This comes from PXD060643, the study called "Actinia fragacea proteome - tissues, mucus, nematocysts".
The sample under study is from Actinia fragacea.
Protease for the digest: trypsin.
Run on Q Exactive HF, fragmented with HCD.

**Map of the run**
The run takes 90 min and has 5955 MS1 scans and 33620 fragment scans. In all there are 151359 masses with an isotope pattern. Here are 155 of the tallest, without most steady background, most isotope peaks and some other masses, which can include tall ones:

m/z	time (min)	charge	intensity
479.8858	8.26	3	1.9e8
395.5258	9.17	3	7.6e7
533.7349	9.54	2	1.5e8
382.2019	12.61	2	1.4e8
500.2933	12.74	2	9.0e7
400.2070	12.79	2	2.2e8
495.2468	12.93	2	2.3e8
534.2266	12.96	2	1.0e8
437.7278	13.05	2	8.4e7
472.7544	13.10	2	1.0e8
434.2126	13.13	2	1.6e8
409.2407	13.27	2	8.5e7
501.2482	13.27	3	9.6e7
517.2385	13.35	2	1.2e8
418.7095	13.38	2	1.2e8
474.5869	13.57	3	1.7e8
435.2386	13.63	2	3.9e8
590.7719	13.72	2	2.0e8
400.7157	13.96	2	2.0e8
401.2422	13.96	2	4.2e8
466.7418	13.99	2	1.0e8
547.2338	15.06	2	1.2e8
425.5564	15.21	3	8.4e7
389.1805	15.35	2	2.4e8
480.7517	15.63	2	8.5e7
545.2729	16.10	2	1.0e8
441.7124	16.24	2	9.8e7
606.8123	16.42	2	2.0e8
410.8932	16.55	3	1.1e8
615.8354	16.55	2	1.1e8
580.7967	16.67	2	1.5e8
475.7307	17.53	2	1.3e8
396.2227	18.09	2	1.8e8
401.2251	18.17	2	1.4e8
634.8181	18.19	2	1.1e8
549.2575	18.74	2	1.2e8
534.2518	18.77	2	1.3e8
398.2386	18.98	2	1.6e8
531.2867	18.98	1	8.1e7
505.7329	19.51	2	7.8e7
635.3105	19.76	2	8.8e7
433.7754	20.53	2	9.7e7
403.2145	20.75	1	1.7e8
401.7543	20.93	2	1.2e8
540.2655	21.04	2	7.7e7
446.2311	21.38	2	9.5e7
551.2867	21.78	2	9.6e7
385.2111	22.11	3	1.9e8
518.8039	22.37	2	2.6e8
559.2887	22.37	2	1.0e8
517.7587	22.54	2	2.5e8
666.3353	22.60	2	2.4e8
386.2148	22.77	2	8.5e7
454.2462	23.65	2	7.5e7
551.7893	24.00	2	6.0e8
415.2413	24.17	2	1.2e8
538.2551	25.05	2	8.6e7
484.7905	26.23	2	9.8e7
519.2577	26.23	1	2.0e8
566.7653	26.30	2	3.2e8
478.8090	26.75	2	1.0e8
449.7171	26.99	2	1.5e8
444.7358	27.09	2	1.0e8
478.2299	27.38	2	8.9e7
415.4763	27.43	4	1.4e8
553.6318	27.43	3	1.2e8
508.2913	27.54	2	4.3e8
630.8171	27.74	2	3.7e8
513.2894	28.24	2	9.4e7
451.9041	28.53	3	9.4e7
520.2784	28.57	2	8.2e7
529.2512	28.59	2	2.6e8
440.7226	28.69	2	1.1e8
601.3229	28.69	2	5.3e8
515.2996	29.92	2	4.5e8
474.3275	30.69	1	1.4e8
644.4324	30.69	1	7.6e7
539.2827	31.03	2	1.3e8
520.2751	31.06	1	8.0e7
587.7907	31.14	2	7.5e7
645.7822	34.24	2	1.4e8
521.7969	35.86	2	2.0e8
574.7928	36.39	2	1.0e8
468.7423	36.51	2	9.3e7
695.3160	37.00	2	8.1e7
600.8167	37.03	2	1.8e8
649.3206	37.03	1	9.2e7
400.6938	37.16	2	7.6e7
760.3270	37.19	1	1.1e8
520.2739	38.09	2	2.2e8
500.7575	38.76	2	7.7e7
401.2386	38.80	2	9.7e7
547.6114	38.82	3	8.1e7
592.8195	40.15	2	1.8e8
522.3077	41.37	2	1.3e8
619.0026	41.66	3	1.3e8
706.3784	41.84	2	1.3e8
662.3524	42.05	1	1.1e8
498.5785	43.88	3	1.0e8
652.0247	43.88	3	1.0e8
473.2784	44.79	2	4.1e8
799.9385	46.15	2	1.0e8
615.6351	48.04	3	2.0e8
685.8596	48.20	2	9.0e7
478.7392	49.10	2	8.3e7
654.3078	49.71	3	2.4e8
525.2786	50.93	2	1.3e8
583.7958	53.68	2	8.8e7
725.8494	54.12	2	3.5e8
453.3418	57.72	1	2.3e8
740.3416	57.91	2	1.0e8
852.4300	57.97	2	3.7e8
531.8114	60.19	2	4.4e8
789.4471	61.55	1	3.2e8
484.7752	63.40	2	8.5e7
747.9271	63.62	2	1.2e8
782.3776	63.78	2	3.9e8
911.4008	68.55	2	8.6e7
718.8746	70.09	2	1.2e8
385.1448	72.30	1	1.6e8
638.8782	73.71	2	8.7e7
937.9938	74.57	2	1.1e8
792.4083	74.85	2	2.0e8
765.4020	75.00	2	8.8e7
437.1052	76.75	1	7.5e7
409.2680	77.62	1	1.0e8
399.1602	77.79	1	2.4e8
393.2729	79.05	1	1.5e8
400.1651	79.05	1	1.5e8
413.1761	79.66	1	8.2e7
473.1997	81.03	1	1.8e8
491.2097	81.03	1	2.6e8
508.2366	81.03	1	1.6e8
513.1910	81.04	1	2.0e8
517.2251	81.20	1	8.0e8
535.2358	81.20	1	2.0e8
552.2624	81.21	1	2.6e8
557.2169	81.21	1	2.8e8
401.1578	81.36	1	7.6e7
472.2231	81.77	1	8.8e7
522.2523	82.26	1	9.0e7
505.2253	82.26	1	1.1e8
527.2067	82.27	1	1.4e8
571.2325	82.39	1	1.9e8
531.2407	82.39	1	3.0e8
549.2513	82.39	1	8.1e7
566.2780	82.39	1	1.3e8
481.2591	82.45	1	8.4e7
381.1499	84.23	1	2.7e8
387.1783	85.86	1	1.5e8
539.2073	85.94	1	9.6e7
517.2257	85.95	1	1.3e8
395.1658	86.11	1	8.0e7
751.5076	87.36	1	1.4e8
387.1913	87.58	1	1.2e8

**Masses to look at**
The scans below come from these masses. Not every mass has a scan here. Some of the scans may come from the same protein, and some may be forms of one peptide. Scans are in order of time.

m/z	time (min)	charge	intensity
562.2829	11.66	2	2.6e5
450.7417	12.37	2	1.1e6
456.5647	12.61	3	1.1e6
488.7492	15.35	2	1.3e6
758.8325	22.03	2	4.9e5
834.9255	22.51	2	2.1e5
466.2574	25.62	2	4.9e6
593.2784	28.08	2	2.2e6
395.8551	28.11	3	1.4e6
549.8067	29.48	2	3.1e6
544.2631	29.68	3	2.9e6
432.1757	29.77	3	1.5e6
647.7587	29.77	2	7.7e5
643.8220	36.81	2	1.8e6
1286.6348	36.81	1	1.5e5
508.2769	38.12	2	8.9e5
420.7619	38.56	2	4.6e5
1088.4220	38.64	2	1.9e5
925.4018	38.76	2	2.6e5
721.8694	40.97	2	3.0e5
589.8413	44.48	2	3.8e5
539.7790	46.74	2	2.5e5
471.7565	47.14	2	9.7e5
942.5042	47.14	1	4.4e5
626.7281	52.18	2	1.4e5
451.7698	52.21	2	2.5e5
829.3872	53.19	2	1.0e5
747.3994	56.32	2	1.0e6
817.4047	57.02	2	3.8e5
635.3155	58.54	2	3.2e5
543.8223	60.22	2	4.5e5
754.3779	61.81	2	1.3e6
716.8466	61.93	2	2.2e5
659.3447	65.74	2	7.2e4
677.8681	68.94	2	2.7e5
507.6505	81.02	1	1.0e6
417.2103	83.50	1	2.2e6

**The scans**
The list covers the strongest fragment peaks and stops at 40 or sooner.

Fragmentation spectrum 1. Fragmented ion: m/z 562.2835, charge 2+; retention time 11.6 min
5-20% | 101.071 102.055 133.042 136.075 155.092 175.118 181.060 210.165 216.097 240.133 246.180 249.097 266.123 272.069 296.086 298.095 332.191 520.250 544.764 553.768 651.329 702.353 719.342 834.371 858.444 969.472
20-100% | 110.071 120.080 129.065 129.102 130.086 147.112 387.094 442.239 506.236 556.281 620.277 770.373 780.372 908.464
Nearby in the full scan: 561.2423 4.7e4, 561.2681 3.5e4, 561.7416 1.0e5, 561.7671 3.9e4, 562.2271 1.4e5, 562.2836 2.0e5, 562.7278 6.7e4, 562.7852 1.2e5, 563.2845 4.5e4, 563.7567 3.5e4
Possible identities:
1. TNKEEEFVK, probability 0.99
Protein: Glyoxalase 3-like (LOC116288450, A0A6P8HEU5, Actinia tenebrosa)
Labelled peaks: 102.055 = imm(E), 120.080 = imm(F), 129.102 = y1-H2O+, 130.086 = y1-NH3+, 147.112 = y1+, 216.097 = b2+, 246.180 = y2+, 553.768 = precursor-NH3++, 651.329 = y5+, 780.372 = y6+, 908.464 = y7+

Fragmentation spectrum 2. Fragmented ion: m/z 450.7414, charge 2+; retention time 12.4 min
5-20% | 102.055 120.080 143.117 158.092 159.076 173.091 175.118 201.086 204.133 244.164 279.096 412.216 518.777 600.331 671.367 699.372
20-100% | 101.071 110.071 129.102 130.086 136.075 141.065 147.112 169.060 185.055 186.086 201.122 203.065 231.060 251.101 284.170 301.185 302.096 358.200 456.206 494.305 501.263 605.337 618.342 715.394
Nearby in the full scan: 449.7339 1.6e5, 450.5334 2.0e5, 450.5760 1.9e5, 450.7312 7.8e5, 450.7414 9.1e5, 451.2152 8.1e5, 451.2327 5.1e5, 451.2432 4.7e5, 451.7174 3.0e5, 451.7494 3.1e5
Possible identities:
1. ANPSEAAIK, probability 0.90
Protein: Sushi, von Willebrand factor type A, EGF and pentraxin domain-containing protein 1-like (LOC116298780, A0A6P8ID34, Actinia tenebrosa)
Labelled peaks: 102.055 = imm(E), 129.102 = y1-H2O+, 130.086 = y1-NH3+, 147.112 = y1+, 158.092 = a2+, 169.060 = b2-NH3+, 186.086 = b2+, 358.200 = y7++, 456.206 = PSEAA internal, 600.331 = y6-H2O+, 618.342 = y6+, 715.394 = y7+

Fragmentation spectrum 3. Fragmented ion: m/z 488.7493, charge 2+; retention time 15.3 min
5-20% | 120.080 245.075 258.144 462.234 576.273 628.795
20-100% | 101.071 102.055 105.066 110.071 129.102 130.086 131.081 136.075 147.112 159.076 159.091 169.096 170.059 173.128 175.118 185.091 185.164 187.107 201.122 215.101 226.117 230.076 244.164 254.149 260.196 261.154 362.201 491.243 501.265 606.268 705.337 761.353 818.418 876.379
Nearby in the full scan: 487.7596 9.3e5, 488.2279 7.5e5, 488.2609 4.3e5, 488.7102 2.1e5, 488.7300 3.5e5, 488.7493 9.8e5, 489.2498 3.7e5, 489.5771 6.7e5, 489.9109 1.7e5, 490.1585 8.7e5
Possible identities:
1. ASLVDETNK, probability 0.99
Protein: Cilia- and flagella-associated protein 410-like (LOC116294672, A0A6P8HP66, Actinia tenebrosa)
Labelled peaks: 102.055 = imm(E), 129.102 = y1-H2O+, 130.086 = y1-NH3+, 131.081 = a2+, 147.112 = y1+, 159.076 = b2+, 244.164 = a3+, 254.149 = b3-H2O+, 261.154 = y2+, 362.201 = y3+, 491.243 = y4+, 606.268 = y5+, 705.337 = y6+, 818.418 = y7+

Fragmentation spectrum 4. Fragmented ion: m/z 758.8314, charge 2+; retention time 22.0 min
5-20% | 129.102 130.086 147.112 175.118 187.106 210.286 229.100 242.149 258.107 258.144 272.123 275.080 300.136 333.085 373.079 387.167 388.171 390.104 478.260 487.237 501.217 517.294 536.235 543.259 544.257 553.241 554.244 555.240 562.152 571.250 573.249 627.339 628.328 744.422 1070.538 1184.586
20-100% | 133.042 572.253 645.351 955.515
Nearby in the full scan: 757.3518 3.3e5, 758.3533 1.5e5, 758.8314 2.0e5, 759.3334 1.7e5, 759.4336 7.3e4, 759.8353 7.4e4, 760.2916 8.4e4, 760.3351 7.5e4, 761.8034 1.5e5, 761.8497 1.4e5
Possible identities:
1. GDC[+57.0215]NDPNVQEQLK, probability 0.90
Protein: Sushi, von Willebrand factor type A, EGF and pentraxin domain-containing protein 1-like (LOC116298780, A0A6P8ID34, Actinia tenebrosa)
Labelled peaks: 129.102 = y1-H2O+, 130.086 = y1-NH3+, 133.042 = imm(C(cam)), 147.112 = y1+, 242.149 = QL internal, 258.107 = QE internal, 275.080 = C[+57.0215]N internal, 333.085 = b3+, 390.104 = DC[+57.0215]N internal, 478.260 = y8++, 517.294 = y4+, 562.152 = b5+, 627.339 = y5-H2O+, 628.328 = y5-NH3+, 645.351 = y5+, 744.422 = y6+, 955.515 = y8+, 1070.538 = y9+, 1184.586 = y10+

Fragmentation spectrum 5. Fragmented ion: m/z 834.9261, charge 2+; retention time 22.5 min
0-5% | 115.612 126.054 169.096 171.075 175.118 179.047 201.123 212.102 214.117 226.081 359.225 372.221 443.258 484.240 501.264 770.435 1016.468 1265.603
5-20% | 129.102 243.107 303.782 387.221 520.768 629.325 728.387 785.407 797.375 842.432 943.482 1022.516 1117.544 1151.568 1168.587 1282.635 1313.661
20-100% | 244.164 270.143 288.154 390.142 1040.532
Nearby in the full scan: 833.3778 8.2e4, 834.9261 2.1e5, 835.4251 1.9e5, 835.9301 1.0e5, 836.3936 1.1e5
Possible identities:
1. SSIVNQPTGGPSTAQPK, probability 0.99
Protein: HECT-type E3 ubiquitin transferase (LOC116307541, A0A6P8J272, Actinia tenebrosa)
Labelled peaks: 129.102 = y1-H2O+, 201.123 = SI internal, 212.102 = GGP internal, 214.117 = VN internal, 243.107 = NQ internal, 244.164 = y2+, 270.143 = b3-H2O+, 288.154 = b3+, 359.225 = a4+, 372.221 = y3+, 387.221 = b4+, 443.258 = y4+, 484.240 = b5-NH3+, 501.264 = b5+, 520.768 = y11++, 629.325 = b6+, 728.387 = y7+, 785.407 = y8+, 842.432 = y9+, 943.482 = y10+, 1022.516 = y11-H2O+, 1040.532 = y11+, 1151.568 = y12-NH3+, 1168.587 = y12+, 1265.603 = y13-NH3+, 1282.635 = y13+

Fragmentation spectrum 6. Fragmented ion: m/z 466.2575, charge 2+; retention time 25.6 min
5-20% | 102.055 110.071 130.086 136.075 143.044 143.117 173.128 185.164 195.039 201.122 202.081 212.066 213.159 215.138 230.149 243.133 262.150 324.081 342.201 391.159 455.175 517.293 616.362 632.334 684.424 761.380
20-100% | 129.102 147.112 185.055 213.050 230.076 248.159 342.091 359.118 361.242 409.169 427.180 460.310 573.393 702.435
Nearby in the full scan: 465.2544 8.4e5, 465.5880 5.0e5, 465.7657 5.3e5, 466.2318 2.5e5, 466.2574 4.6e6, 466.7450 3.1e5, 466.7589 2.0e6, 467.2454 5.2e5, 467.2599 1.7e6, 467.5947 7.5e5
Possible identities:
1. NDELLSKL, probability 0.65
Protein: Golgin subfamily B member 1-like isoform X1 (LOC116305012, A0A6P8IUF8, Actinia tenebrosa), if the peptide is right
Labelled peaks: 102.055 = imm(E), 202.081 = a2+, 212.066 = b2-H2O+, 213.050 = b2-NH3+, 230.076 = b2+, 342.091 = b3-NH3+, 359.118 = b3+, 455.175 = b4-NH3+, 460.310 = y4+, 573.393 = y5+, 684.424 = y6-H2O+, 702.435 = y6+

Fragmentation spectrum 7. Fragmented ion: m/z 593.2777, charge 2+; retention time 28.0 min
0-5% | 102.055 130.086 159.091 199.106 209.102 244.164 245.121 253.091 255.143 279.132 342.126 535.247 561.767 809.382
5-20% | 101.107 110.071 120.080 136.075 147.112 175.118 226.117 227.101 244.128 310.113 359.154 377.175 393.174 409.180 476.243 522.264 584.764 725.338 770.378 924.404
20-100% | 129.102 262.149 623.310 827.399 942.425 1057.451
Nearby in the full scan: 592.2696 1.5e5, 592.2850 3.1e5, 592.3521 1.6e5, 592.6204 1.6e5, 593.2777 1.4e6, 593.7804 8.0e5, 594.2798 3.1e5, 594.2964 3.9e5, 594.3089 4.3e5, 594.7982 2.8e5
Possible identities:
1. KDDGFFVDSR, probability 0.99
Protein: Metalloendopeptidase (LOC116297204, A0A6P8I0J0, Actinia tenebrosa)
Labelled peaks: 101.107 = a1+, 120.080 = imm(F), 175.118 = y1+, 226.117 = b2-H2O+, 227.101 = b2-NH3+, 244.128 = b2+, 245.121 = y2-NH3+, 262.149 = y2+, 342.126 = b3-NH3+, 359.154 = b3+, 377.175 = y3+, 476.243 = y4+, 584.764 = precursor-NH3++, 623.310 = y5+, 770.378 = y6+, 809.382 = b7+, 827.399 = y7+, 924.404 = b8+, 942.425 = y8+, 1057.451 = y9+

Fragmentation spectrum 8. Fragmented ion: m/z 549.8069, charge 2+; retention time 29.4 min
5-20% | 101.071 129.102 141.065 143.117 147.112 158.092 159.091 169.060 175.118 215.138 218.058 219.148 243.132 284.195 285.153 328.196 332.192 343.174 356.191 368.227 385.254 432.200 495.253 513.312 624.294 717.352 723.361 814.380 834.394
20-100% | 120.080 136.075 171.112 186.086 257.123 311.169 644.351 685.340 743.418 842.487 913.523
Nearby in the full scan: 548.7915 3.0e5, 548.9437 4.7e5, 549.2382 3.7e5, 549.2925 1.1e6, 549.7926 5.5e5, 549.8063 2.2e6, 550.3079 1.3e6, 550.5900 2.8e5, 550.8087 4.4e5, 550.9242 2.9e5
Possible identities:
1. ANAVVMQPIR, probability 0.99
Protein: Metalloendopeptidase (LOC116297204, A0A6P8I0J0, Actinia tenebrosa)
Labelled peaks: 101.071 = imm(Q), 143.117 = AV-CO internal, 158.092 = a2+, 169.060 = b2-NH3+, 171.112 = AV internal, 175.118 = y1+, 186.086 = b2+, 257.123 = b3+, 285.153 = NAV internal, 328.196 = a4+, 356.191 = b4+, 368.227 = y3-NH3+, 385.254 = y3+, 513.312 = y4+, 644.351 = y5+, 743.418 = y6+, 842.487 = y7+, 913.523 = y8+

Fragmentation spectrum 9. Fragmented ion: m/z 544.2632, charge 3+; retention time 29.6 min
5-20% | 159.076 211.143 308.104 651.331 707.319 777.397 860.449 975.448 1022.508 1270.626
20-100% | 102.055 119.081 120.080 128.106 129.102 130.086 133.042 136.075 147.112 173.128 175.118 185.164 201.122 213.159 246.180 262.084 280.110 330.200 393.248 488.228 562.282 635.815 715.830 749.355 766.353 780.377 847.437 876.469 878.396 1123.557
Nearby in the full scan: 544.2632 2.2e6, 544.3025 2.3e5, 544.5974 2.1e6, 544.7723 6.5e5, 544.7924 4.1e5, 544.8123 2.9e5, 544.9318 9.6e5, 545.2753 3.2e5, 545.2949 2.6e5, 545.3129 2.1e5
Against scan 1, the neutral mass is about 507.22 Da heavier. The peaks in common include scan 1's y1+, y2+, y5+ and y6+.
Possible identities:
1. VTC[+57.0215]FTNKEEEFVK, probability 0.99
Protein: Glyoxalase 3-like (LOC116288450, A0A6P8HEU5, Actinia tenebrosa)
Labelled peaks: 102.055 = imm(E), 120.080 = imm(F), 129.102 = y1-H2O+, 130.086 = y1-NH3+, 133.042 = imm(C(cam)), 147.112 = y1+, 173.128 = a2+, 201.122 = b2+, 246.180 = y2+, 262.084 = TC[+57.0215] internal, 280.110 = C[+57.0215]F-CO internal, 308.104 = C[+57.0215]F internal, 393.248 = y3+, 562.282 = y9++, 635.815 = y10++, 651.331 = y5+, 707.319 = y11-NH3++, 715.830 = y11++, 766.353 = y12++, 780.377 = y6+, 1022.508 = y8+, 1123.557 = y9+, 1270.626 = y10+

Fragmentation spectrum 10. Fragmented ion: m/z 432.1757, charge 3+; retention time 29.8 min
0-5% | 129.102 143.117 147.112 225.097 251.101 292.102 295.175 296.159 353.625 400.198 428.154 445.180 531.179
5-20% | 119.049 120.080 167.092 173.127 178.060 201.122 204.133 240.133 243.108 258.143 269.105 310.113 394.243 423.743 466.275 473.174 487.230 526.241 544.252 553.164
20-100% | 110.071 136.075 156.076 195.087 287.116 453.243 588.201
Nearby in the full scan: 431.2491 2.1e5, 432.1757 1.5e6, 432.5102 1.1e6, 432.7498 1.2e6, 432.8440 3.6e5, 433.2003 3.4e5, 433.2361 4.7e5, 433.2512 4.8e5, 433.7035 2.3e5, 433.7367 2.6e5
Possible identities:
1. GHDYDYGSIMH, probability 0.99
Protein: Metalloendopeptidase (LOC116297204, A0A6P8I0J0, Actinia tenebrosa)
Labelled peaks: 110.071 = imm(H), 136.075 = imm(Y), 156.076 = y1+, 167.092 = a2+, 173.127 = SI-CO internal, 195.087 = b2+, 201.122 = SI internal, 240.133 = GSI-H2O internal, 258.143 = GSI internal, 269.105 = y2-H2O+, 287.116 = y2+, 292.102 = b3-H2O+, 310.113 = b3+, 400.198 = y3+, 445.180 = a4+, 473.174 = b4+, 487.230 = y4+, 526.241 = y5-H2O+, 531.179 = HDYD internal, 544.252 = y5+, 588.201 = b5+

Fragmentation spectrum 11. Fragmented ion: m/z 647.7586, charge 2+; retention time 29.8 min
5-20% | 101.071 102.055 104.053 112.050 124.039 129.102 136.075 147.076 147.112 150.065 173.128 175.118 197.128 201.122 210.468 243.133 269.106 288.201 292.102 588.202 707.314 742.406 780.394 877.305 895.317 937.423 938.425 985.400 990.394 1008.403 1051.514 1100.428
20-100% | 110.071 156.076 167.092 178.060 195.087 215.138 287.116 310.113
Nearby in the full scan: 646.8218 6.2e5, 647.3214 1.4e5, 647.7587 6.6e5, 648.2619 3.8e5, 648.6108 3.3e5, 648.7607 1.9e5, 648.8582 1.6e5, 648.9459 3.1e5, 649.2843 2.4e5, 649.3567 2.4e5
Same neutral mass as scan 10, at another charge and at about the same time. The peaks in common include that scan's b2+, b3+, b5+, y1+ and y2+.
Possible identities:
1. GHDYDYGSIMH, probability 0.99
Protein: Metalloendopeptidase (LOC116297204, A0A6P8I0J0, Actinia tenebrosa)
Labelled peaks: 104.053 = imm(M), 110.071 = imm(H), 136.075 = imm(Y), 156.076 = y1+, 167.092 = a2+, 173.128 = SI-CO internal, 195.087 = b2+, 201.122 = SI internal, 269.106 = y2-H2O+, 287.116 = y2+, 292.102 = b3-H2O+, 310.113 = b3+, 588.202 = b5+, 707.314 = y6+, 877.305 = b8-H2O+, 895.317 = b8+, 985.400 = y8+, 990.394 = b9-H2O+, 1008.403 = b9+, 1100.428 = y9+

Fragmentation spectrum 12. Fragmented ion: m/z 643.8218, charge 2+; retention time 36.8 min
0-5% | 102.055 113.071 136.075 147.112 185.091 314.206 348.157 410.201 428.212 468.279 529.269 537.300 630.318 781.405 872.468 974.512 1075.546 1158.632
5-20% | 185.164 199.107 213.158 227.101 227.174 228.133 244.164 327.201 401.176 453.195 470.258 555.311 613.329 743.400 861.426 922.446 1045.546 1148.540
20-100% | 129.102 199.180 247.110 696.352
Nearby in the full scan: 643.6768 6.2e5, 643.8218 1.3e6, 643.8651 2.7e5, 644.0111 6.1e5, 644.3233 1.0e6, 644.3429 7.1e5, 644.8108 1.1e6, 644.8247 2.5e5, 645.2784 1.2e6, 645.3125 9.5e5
Possible identities:
1. IVTGQNPASATPM, probability 0.85
Protein: Glyoxalase 3-like (LOC116288450, A0A6P8HEU5, Actinia tenebrosa)
Labelled peaks: 185.164 = a2+, 213.158 = b2+, 247.110 = y2+, 314.206 = b3+, 348.157 = y3+, 401.176 = TGQN internal, 428.212 = PASAT internal, 613.329 = b6+

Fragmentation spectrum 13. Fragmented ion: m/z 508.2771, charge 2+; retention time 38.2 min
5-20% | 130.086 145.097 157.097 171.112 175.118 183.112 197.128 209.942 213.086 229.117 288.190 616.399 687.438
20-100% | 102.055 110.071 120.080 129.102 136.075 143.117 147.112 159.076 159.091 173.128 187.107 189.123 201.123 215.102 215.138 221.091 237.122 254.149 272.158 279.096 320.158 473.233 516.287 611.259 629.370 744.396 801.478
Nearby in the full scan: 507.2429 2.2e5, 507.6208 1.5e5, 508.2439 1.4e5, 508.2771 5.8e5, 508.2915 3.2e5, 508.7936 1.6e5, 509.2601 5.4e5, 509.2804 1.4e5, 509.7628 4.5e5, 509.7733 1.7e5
Possible identities:
1. TGLDLGGINR, probability 0.99
Protein: a variant or close relative of Sushi, von Willebrand factor type A, EGF and pentraxin domain-containing protein 1-like (LOC116298780, A0A6P8ID34, Actinia tenebrosa)
Labelled peaks: 159.076 = b2+, 175.118 = y1+, 254.149 = b3-H2O+, 272.158 = b3+, 516.287 = y5+, 629.370 = y6+, 744.396 = y7+

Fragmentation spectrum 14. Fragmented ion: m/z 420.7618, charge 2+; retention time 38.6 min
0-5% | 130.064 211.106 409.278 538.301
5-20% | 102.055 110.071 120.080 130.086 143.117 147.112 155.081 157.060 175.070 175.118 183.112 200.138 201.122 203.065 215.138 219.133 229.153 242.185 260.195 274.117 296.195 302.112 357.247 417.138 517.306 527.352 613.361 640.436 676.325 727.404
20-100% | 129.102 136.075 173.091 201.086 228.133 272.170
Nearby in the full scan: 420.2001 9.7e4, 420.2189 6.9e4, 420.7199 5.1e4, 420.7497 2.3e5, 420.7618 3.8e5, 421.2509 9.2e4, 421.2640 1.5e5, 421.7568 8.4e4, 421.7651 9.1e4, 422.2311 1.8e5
Possible identities:
1. AELGIKPL, probability 0.95
Protein: Cilia- and flagella-associated protein 410-like (LOC116294672, A0A6P8HP66, Actinia tenebrosa)
Labelled peaks: 102.055 = imm(E), 173.091 = a2+, 201.086 = b2+, 229.153 = y2+, 357.247 = y3+, 527.352 = y5+, 640.436 = y6+

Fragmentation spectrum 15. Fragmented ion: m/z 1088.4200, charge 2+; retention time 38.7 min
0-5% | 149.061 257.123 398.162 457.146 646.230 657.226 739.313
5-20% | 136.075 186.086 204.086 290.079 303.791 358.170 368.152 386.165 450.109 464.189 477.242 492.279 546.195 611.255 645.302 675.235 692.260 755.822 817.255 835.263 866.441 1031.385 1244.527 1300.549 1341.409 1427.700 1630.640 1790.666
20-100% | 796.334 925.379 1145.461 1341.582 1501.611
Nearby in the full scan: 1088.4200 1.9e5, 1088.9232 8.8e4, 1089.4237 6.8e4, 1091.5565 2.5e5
Possible identities:
1. GAGAEC[+57.0215]EC[+57.0215]PVGYEGQFC[+57.0215]ER, probability 0.90
Protein: Sushi, von Willebrand factor type A, EGF and pentraxin domain-containing protein 1-like (LOC116298780, A0A6P8ID34, Actinia tenebrosa)
Labelled peaks: 136.075 = imm(Y), 186.086 = b3+, 257.123 = b4+, 290.079 = EC[+57.0215] internal, 358.170 = a5+, 368.152 = b5-H2O+, 386.165 = b5+, 450.109 = C[+57.0215]EC[+57.0215] internal, 464.189 = y3+, 546.195 = b6+, 611.255 = y4+, 657.226 = b7-H2O+, 675.235 = b7+, 739.313 = y5+, 796.334 = y6+, 817.255 = b8-H2O+, 835.263 = b8+, 925.379 = y7+, 1031.385 = b10+, 1145.461 = y9+, 1244.527 = y10+, 1341.582 = y11+, 1501.611 = y12+, 1630.640 = y13+, 1790.666 = y14+

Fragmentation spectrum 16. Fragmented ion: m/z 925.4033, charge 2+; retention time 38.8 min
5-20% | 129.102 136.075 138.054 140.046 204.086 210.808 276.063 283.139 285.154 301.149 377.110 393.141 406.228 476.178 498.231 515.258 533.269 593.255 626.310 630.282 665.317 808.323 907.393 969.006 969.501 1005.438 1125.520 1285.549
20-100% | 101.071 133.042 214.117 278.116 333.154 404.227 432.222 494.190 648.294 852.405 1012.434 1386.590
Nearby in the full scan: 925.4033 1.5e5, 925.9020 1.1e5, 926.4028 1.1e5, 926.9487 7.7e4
Possible identities:
1. VNSYTC[+57.0215]LC[+57.0215]PEGYTGTK, probability 0.99
Protein: Sushi, von Willebrand factor type A, EGF and pentraxin domain-containing protein 1-like (LOC116298780, A0A6P8ID34, Actinia tenebrosa)
Labelled peaks: 129.102 = y1-H2O+, 133.042 = imm(C(cam)), 136.075 = imm(Y), 214.117 = b2+, 283.139 = b3-H2O+, 301.149 = b3+, 406.228 = y4+, 626.310 = y6+, 852.405 = y8+, 1012.434 = y9+, 1125.520 = y10+, 1285.549 = y11+, 1386.590 = y12+

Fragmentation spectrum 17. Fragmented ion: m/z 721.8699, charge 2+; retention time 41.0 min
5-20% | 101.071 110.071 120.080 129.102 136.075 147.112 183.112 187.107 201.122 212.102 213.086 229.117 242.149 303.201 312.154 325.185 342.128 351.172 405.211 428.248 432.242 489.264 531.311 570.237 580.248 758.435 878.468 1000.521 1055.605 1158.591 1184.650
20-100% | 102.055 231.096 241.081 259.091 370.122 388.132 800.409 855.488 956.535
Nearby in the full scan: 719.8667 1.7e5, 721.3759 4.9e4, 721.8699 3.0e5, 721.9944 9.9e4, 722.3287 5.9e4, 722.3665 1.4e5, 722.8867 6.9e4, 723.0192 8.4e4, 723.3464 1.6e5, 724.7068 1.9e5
Possible identities:
1. EEDLTPNLVEGVK, probability 0.99
Protein: Ubiquitin-like modifier-activating enzyme 5 (LOC116299809, A0A6P8I8J4, Actinia tenebrosa)
Labelled peaks: 102.055 = a1+, 129.102 = y1-H2O+, 147.112 = y1+, 201.122 = DL-CO internal, 212.102 = PN internal, 229.117 = DL internal, 231.096 = a2+, 241.081 = b2-H2O+, 259.091 = b2+, 303.201 = y3+, 325.185 = PNL internal, 428.248 = y8++, 432.242 = y4+, 531.311 = y5+, 570.237 = b5-H2O+, 758.435 = y7+, 855.488 = y8+, 956.535 = y9+, 1184.650 = y11+

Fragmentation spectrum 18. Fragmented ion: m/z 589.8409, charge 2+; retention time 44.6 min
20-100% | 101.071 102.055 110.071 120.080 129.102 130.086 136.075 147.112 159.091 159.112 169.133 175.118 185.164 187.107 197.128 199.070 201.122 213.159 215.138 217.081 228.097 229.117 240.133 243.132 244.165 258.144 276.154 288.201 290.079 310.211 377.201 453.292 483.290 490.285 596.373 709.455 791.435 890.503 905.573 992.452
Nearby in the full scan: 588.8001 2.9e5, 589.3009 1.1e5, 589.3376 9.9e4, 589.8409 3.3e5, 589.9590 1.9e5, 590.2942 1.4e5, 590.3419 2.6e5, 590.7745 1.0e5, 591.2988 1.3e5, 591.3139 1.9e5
Possible identities:
1. DGTPVIIPAAPK, probability 0.90
2. DTGPVIIPAAPK, probability 0.10
Two adjacent residues could be the other way round.
Protein: Titin-like (LOC116304391, A0A6P8ISM0, Actinia tenebrosa)
Labelled peaks, taking the likeliest candidate: 129.102 = y1-H2O+, 130.086 = y1-NH3+, 147.112 = y1+, 240.133 = PAA internal, 244.165 = y2+, 310.211 = PVI internal, 453.292 = y9++, 483.290 = y5+, 596.373 = y6+, 709.455 = y7+, 905.573 = y9+

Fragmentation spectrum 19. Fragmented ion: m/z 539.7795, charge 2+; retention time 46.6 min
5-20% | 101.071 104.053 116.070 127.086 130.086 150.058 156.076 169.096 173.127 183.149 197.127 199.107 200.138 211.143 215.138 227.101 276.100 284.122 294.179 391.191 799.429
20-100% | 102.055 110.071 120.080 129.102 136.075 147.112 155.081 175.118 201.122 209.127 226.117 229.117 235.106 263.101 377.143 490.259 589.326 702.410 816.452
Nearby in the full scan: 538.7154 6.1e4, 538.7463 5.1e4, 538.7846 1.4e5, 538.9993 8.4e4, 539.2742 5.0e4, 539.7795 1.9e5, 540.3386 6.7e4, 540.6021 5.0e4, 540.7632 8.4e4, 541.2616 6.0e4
Possible identities:
1. DFNLVVSER, probability 0.98
Protein: G protein-coupled receptor kinase (LOC116303328, A0A6P8IP99, Actinia tenebrosa)
Labelled peaks: 102.055 = imm(E), 120.080 = imm(F), 175.118 = y1+, 235.106 = a2+, 263.101 = b2+, 377.143 = b3+, 391.191 = y3+, 490.259 = y4+, 589.326 = y5+, 702.410 = y6+, 799.429 = y7-NH3+, 816.452 = y7+

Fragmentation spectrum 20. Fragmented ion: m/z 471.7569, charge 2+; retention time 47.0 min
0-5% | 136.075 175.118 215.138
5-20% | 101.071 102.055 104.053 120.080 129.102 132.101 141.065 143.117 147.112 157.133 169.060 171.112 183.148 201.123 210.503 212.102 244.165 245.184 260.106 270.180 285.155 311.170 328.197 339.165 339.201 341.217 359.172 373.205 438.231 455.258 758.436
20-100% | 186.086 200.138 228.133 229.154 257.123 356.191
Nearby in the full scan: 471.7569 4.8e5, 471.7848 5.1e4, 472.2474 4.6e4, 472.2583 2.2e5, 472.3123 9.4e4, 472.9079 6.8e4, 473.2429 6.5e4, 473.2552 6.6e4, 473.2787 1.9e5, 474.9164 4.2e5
Against scan 8, this peptide measures about 156.10 Da lighter. Recurring here: scan 8's b2+, b3+ and b4+. Moved by the same mass: scan 8's y3+ to 229.154 (y2+ here).
Possible identities:
1. ANAVVMQPI, probability 0.99
Protein: Metalloendopeptidase (LOC116297204, A0A6P8I0J0, Actinia tenebrosa)
Labelled peaks: 101.071 = imm(Q), 104.053 = imm(M), 132.101 = y1+, 143.117 = AV-CO internal, 169.060 = b2-NH3+, 171.112 = AV internal, 186.086 = b2+, 229.154 = y2+, 257.123 = b3+, 260.106 = MQ internal, 270.180 = AVV internal, 285.155 = NAV internal, 328.197 = a4+, 339.165 = b4-NH3+, 339.201 = y3-H2O+, 356.191 = b4+, 359.172 = VMQ internal, 438.231 = b5-NH3+, 455.258 = b5+

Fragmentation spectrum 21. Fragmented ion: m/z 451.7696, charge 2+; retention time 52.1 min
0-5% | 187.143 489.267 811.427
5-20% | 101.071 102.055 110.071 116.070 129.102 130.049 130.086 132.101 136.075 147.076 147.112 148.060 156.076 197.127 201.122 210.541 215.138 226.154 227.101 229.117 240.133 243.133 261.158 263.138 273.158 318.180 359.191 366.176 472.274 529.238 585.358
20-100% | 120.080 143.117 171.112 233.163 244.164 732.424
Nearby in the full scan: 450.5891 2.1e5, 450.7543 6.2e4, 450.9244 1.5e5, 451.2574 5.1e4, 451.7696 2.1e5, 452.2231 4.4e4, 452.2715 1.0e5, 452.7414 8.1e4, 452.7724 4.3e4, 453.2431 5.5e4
Possible identities:
1. KETLIGNK, probability 0.90
Protein: Golgin subfamily B member 1-like isoform X1 (LOC116305012, A0A6P8IUF8, Actinia tenebrosa)
Labelled peaks: 102.055 = imm(E), 129.102 = y1-H2O+, 130.086 = y1-NH3+, 147.112 = y1+, 240.133 = b2-H2O+, 359.191 = b3+, 472.274 = b4+, 585.358 = b5+

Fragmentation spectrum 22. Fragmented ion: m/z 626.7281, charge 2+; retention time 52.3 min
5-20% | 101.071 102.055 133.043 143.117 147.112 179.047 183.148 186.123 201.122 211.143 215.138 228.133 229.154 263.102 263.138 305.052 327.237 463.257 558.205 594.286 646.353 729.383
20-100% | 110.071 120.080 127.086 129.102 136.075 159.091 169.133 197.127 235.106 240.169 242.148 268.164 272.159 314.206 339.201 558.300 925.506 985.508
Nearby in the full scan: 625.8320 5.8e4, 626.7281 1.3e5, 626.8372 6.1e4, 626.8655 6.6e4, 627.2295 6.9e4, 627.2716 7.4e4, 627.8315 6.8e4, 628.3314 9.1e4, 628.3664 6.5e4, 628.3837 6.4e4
Possible identities: no peptide assigned

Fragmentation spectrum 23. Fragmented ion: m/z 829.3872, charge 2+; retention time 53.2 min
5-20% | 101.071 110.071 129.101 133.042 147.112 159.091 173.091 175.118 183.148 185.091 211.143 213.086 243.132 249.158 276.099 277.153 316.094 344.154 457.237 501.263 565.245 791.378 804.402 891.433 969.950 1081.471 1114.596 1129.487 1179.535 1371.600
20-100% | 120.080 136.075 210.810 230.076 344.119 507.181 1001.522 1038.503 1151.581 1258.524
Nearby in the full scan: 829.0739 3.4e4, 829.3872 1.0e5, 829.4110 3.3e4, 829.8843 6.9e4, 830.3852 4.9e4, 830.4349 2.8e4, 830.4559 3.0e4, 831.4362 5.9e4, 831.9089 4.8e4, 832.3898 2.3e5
Possible identities:
1. DNNYIFSGSEDGVIK, probability 0.99
Protein: Vegetative incompatibility protein HET-E-1-like (LOC116296369, A0A6P8I698, Actinia tenebrosa)
Labelled peaks: 120.080 = imm(F), 129.101 = y1-H2O+, 136.075 = imm(Y), 147.112 = y1+, 230.076 = b2+, 344.119 = b3+, 507.181 = b4+, 804.402 = y8+, 891.433 = y9+, 1038.503 = y10+, 1151.581 = y11+

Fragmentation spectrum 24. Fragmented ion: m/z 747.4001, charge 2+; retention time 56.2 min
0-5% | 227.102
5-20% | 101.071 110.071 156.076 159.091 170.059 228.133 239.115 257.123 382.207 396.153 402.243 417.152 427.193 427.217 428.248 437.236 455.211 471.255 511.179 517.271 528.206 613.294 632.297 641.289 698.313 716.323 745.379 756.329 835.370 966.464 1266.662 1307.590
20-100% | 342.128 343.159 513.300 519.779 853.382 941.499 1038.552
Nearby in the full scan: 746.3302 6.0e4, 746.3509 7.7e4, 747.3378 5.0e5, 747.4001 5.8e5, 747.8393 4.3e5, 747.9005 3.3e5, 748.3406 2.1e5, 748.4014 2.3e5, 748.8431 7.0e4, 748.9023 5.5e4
Possible identities:
1. INDLPPVIDDINR, probability 0.99
Protein: Uncharacterized protein LOC116289900 (LOC116289900, A0A6P8HAR1, Actinia tenebrosa)
Labelled peaks: 228.133 = b2+, 343.159 = b3+, 402.243 = y3+, 471.255 = y8++, 517.271 = y4+, 519.779 = y9++, 632.297 = y5+, 745.379 = y6+, 941.499 = y8+, 1038.552 = y9+, 1266.662 = y11+

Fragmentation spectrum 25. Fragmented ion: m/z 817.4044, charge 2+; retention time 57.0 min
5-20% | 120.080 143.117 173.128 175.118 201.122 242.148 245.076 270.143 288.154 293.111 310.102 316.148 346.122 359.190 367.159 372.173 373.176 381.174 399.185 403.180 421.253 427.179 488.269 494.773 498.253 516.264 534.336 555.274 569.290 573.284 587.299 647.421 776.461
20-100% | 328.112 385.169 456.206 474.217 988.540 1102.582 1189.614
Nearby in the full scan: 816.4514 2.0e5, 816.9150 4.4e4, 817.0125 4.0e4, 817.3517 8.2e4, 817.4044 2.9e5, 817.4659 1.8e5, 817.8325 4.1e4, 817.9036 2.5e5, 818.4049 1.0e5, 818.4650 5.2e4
Possible identities:
1. EDTVSNPDEIIFVR, probability 0.99
Protein: Uncharacterized protein LOC116305851 isoform X1 (LOC116305851, A0A6P8IWC8, Actinia tenebrosa)
Labelled peaks: 120.080 = imm(F), 173.128 = TV-CO internal, 175.118 = y1+, 201.122 = TV internal, 245.076 = b2+, 270.143 = TVS-H2O internal, 288.154 = TVS internal, 316.148 = DTV internal, 328.112 = b3-H2O+, 346.122 = b3+, 403.180 = DTVS internal, 421.253 = y3+, 427.179 = b4-H2O+, 494.773 = y8++, 534.336 = y4+, 647.421 = y5+, 776.461 = y6+, 988.540 = y8+, 1102.582 = y9+, 1189.614 = y10+

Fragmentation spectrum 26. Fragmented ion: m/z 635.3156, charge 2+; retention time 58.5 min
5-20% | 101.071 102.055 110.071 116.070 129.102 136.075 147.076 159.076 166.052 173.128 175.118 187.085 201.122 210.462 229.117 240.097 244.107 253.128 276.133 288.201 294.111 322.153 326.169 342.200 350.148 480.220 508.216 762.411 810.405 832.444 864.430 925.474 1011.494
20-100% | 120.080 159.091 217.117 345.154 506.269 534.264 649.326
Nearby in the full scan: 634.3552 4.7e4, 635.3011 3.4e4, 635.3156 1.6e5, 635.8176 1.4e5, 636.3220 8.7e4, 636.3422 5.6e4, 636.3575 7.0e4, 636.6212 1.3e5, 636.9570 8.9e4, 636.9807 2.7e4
Possible identities:
1. TGWYLPEVAHP, probability 0.99
Protein: Glyoxalase 3-like (LOC116288450, A0A6P8HEU5, Actinia tenebrosa)
Labelled peaks: 102.055 = imm(E), 110.071 = imm(H), 116.070 = y1+, 136.075 = imm(Y), 159.076 = b2+, 159.091 = imm(W), 201.122 = EV-CO internal, 229.117 = EV internal, 244.107 = GW internal, 253.128 = y2+, 322.153 = WY-CO internal, 326.169 = PEV internal, 345.154 = b3+, 350.148 = WY internal, 480.220 = a4+, 508.216 = b4+, 534.264 = y5-H2O+, 649.326 = y6+, 762.411 = y7+, 925.474 = y8+

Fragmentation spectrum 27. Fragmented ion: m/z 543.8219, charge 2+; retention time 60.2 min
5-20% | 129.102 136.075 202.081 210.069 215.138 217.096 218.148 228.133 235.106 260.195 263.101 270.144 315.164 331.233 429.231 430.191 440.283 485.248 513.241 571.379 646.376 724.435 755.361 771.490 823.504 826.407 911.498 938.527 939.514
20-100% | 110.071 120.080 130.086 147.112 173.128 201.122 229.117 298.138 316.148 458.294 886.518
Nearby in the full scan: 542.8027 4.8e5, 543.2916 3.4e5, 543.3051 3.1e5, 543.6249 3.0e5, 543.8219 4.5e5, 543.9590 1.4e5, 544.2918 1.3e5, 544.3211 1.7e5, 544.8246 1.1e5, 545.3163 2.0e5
Possible identities:
1. SLDSLIPTLK, probability 0.99
Protein: Clathrin interactor 1-like isoform X1 (LOC116292210, A0A6P8HFZ9, Actinia tenebrosa)
Labelled peaks: 129.102 = y1-H2O+, 130.086 = y1-NH3+, 147.112 = y1+, 173.128 = a2+, 201.122 = b2+, 215.138 = TL internal, 229.117 = LD internal, 260.195 = y2+, 298.138 = b3-H2O+, 316.148 = b3+, 429.231 = LDSL internal, 440.283 = y4-H2O+, 458.294 = y4+, 571.379 = y5+, 771.490 = y7+, 886.518 = y8+

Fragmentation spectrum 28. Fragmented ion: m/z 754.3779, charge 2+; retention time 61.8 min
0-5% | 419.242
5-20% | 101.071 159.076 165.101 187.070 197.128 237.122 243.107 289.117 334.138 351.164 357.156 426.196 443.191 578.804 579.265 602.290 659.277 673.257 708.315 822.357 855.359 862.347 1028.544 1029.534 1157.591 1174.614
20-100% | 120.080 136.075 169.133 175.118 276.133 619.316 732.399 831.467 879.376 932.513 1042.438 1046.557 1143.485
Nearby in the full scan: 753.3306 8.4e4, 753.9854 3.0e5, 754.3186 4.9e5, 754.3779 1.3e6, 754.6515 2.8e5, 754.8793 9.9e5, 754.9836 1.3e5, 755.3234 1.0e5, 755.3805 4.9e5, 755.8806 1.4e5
Possible identities:
1. DAFQNTVLPAFER, probability 0.99
Protein: Enhancer of mRNA-decapping protein 4-like isoform X1 (LOC116289775, A0A6P8H813, Actinia tenebrosa)
Labelled peaks: 101.071 = imm(Q), 120.080 = imm(F), 159.076 = a2+, 175.118 = y1+, 187.070 = b2+, 243.107 = QN internal, 276.133 = FQ internal, 334.138 = b3+, 578.804 = y10-H2O++, 602.290 = y5-NH3+, 619.316 = y5+, 659.277 = b6-H2O+, 732.399 = y6+, 831.467 = y7+, 932.513 = y8+, 1028.544 = y9-H2O+, 1029.534 = y9-NH3+, 1046.557 = y9+, 1157.591 = y10-NH3+, 1174.614 = y10+

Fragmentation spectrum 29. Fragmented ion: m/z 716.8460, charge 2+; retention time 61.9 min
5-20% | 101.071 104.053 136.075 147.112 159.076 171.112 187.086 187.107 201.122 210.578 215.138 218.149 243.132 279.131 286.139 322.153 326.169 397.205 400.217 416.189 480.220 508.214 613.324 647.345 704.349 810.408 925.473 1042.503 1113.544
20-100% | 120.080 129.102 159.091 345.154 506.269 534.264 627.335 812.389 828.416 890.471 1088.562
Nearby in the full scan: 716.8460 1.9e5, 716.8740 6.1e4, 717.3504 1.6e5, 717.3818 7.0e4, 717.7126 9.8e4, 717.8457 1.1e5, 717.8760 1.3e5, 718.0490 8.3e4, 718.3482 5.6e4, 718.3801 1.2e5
Relative to scan 26, the neutral mass is about 163.06 Da heavier. The peaks in common include that scan's b2+, b3+ and b4+. Shifted by that mass: that scan's y1+ to 279.131 (y2+ here), y2+ to 416.189 (y3+ here), y6+ to 812.389 (y7+ here), y7+ to 925.473 (y8+ here).
Possible identities:
1. TGWYLPEVAHPY, probability 0.99
Protein: Glyoxalase 3-like (LOC116288450, A0A6P8HEU5, Actinia tenebrosa)
Labelled peaks: 136.075 = imm(Y), 159.076 = b2+, 159.091 = imm(W), 171.112 = VA internal, 279.131 = y2+, 326.169 = PEV internal, 345.154 = b3+, 397.205 = PEVA internal, 416.189 = y3+, 480.220 = a4+, 508.214 = b4+, 534.264 = PEVAH internal, 812.389 = y7+, 925.473 = y8+

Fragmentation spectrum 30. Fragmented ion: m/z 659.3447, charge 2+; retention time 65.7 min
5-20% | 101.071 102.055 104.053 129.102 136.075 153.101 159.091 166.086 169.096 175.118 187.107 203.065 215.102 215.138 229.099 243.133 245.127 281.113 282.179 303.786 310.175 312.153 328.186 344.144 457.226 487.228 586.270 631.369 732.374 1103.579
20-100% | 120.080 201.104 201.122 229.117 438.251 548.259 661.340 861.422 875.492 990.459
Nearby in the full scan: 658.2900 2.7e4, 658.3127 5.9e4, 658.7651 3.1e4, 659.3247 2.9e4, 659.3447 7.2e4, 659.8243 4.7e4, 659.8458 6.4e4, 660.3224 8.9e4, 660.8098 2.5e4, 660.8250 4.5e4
Possible identities:
1. VDPMPFLLETR, probability 0.99
Protein: Glyoxalase 3-like (LOC116288450, A0A6P8HEU5, Actinia tenebrosa)
Labelled peaks: 102.055 = imm(E), 104.053 = imm(M), 120.080 = imm(F), 175.118 = y1+, 187.107 = a2+, 215.102 = b2+, 312.153 = b3+, 438.251 = y7++, 631.369 = y5+, 875.492 = y7+, 1103.579 = y9+

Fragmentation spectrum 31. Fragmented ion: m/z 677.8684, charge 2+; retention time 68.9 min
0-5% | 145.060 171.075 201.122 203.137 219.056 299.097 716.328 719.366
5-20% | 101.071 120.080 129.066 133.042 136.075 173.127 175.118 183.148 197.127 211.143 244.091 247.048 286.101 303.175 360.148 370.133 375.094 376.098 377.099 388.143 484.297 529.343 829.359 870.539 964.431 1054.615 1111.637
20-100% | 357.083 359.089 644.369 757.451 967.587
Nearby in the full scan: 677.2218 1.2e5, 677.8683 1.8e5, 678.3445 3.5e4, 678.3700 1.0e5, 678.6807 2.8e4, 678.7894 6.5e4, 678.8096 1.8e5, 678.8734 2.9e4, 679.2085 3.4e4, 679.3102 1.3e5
Possible identities:
1. GADGSPLLDLLQR, probability 0.99
Protein: Nicotinate phosphoribosyltransferase (LOC116290418, A0A6P8HA28, Actinia tenebrosa)
Labelled peaks: 101.071 = a2+, 129.066 = b2+, 145.060 = GS internal, 175.118 = y1+, 183.148 = PL-CO internal, 211.143 = PL internal, 244.091 = b3+, 303.175 = y2+, 360.148 = a5+, 370.133 = b5-H2O+, 388.143 = b5+, 484.297 = y8++, 529.343 = y4+, 644.369 = y5+, 757.451 = y6+, 870.539 = y7+, 967.587 = y8+, 1054.615 = y9+, 1111.637 = y10+

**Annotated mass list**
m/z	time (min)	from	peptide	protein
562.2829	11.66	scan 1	TNKEEEFVK	Glyoxalase 3-like (A0A6P8HEU5)
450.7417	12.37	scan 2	ANPSEAAIK	Sushi, von Willebrand factor type A, EGF and pentraxin domain-containing protein 1-like (A0A6P8ID34)
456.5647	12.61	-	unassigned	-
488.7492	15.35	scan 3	ASLVDETNK	Cilia- and flagella-associated protein 410-like (A0A6P8HP66)
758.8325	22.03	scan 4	GDC[+57.0215]NDPNVQEQLK	Sushi, von Willebrand factor type A, EGF and pentraxin domain-containing protein 1-like (A0A6P8ID34)
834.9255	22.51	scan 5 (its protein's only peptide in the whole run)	SSIVNQPTGGPSTAQPK	HECT-type E3 ubiquitin transferase (A0A6P8J272) (rests on one peptide)
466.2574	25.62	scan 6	NDELLSKL (uncertain)	Golgin subfamily B member 1-like isoform X1 (A0A6P8IUF8), if the peptide is right
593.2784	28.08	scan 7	KDDGFFVDSR	Metalloendopeptidase (A0A6P8I0J0)
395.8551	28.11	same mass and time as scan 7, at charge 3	KDDGFFVDSR	Metalloendopeptidase (A0A6P8I0J0)
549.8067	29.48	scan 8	ANAVVMQPIR	Metalloendopeptidase (A0A6P8I0J0)
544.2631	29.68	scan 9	VTC[+57.0215]FTNKEEEFVK	Glyoxalase 3-like (A0A6P8HEU5)
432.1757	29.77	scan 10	GHDYDYGSIMH	Metalloendopeptidase (A0A6P8I0J0)
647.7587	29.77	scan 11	GHDYDYGSIMH	Metalloendopeptidase (A0A6P8I0J0)
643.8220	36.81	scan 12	IVTGQNPASATPM	Glyoxalase 3-like (A0A6P8HEU5)
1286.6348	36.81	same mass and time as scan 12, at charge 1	IVTGQNPASATPM	Glyoxalase 3-like (A0A6P8HEU5)
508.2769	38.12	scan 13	TGLDLGGINR	a variant or close relative of Sushi, von Willebrand factor type A, EGF and pentraxin domain-containing protein 1-like (A0A6P8ID34)
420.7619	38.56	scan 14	AELGIKPL	Cilia- and flagella-associated protein 410-like (A0A6P8HP66)
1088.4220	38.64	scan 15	GAGAEC[+57.0215]EC[+57.0215]PVGYEGQFC[+57.0215]ER	Sushi, von Willebrand factor type A, EGF and pentraxin domain-containing protein 1-like (A0A6P8ID34)
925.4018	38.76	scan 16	VNSYTC[+57.0215]LC[+57.0215]PEGYTGTK	Sushi, von Willebrand factor type A, EGF and pentraxin domain-containing protein 1-like (A0A6P8ID34)
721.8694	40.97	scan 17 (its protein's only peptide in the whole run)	EEDLTPNLVEGVK	Ubiquitin-like modifier-activating enzyme 5 (A0A6P8I8J4) (rests on one peptide)
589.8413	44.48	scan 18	DGTPVIIPAAPK	Titin-like (A0A6P8ISM0)
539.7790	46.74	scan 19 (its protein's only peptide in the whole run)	DFNLVVSER	G protein-coupled receptor kinase (A0A6P8IP99) (rests on one peptide)
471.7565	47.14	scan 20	ANAVVMQPI	Metalloendopeptidase (A0A6P8I0J0)
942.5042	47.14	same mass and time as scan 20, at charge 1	ANAVVMQPI	Metalloendopeptidase (A0A6P8I0J0)
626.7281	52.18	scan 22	unassigned	-
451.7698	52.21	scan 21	KETLIGNK	Golgin subfamily B member 1-like isoform X1 (A0A6P8IUF8)
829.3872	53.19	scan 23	DNNYIFSGSEDGVIK	Vegetative incompatibility protein HET-E-1-like (A0A6P8I698)
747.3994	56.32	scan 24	INDLPPVIDDINR	Uncharacterized protein LOC116289900 (A0A6P8HAR1)
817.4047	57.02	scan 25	EDTVSNPDEIIFVR	Uncharacterized protein LOC116305851 isoform X1 (A0A6P8IWC8)
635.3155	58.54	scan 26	TGWYLPEVAHP	Glyoxalase 3-like (A0A6P8HEU5)
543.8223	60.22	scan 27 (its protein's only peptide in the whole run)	SLDSLIPTLK	Clathrin interactor 1-like isoform X1 (A0A6P8HFZ9) (rests on one peptide)
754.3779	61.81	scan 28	DAFQNTVLPAFER	Enhancer of mRNA-decapping protein 4-like isoform X1 (A0A6P8H813)
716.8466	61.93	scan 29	TGWYLPEVAHPY	Glyoxalase 3-like (A0A6P8HEU5)
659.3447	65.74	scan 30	VDPMPFLLETR	Glyoxalase 3-like (A0A6P8HEU5)
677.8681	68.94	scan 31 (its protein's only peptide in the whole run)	GADGSPLLDLLQR	Nicotinate phosphoribosyltransferase (A0A6P8HA28) (rests on one peptide)
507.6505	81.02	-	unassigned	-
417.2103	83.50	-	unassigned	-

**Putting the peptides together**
- Scans 1, 9, 12, 26, 29 and 30: 6 peptides of Glyoxalase 3-like (LOC116288450, A0A6P8HEU5, Actinia tenebrosa). These scans cover residues 21-32, 160-172, 174-184 and 208-220 of its 230 residues.
- Scans 2, 4, 13, 15 and 16: 5 peptides of Sushi, von Willebrand factor type A, EGF and pentraxin domain-containing protein 1-like (LOC116298780, A0A6P8ID34, Actinia tenebrosa) or of its close relatives.
- Scans 3 and 14: 2 peptides of Cilia- and flagella-associated protein 410-like (LOC116294672, A0A6P8HP66, Actinia tenebrosa). These scans cover residues 195-203 and 206-213 of its 297 residues.
- Scans 7, 8, 10, 11 and 20: 4 peptides of Metalloendopeptidase (LOC116297204, A0A6P8I0J0, Actinia tenebrosa). These scans cover residues 184-204 and 214-223 of its 287 residues.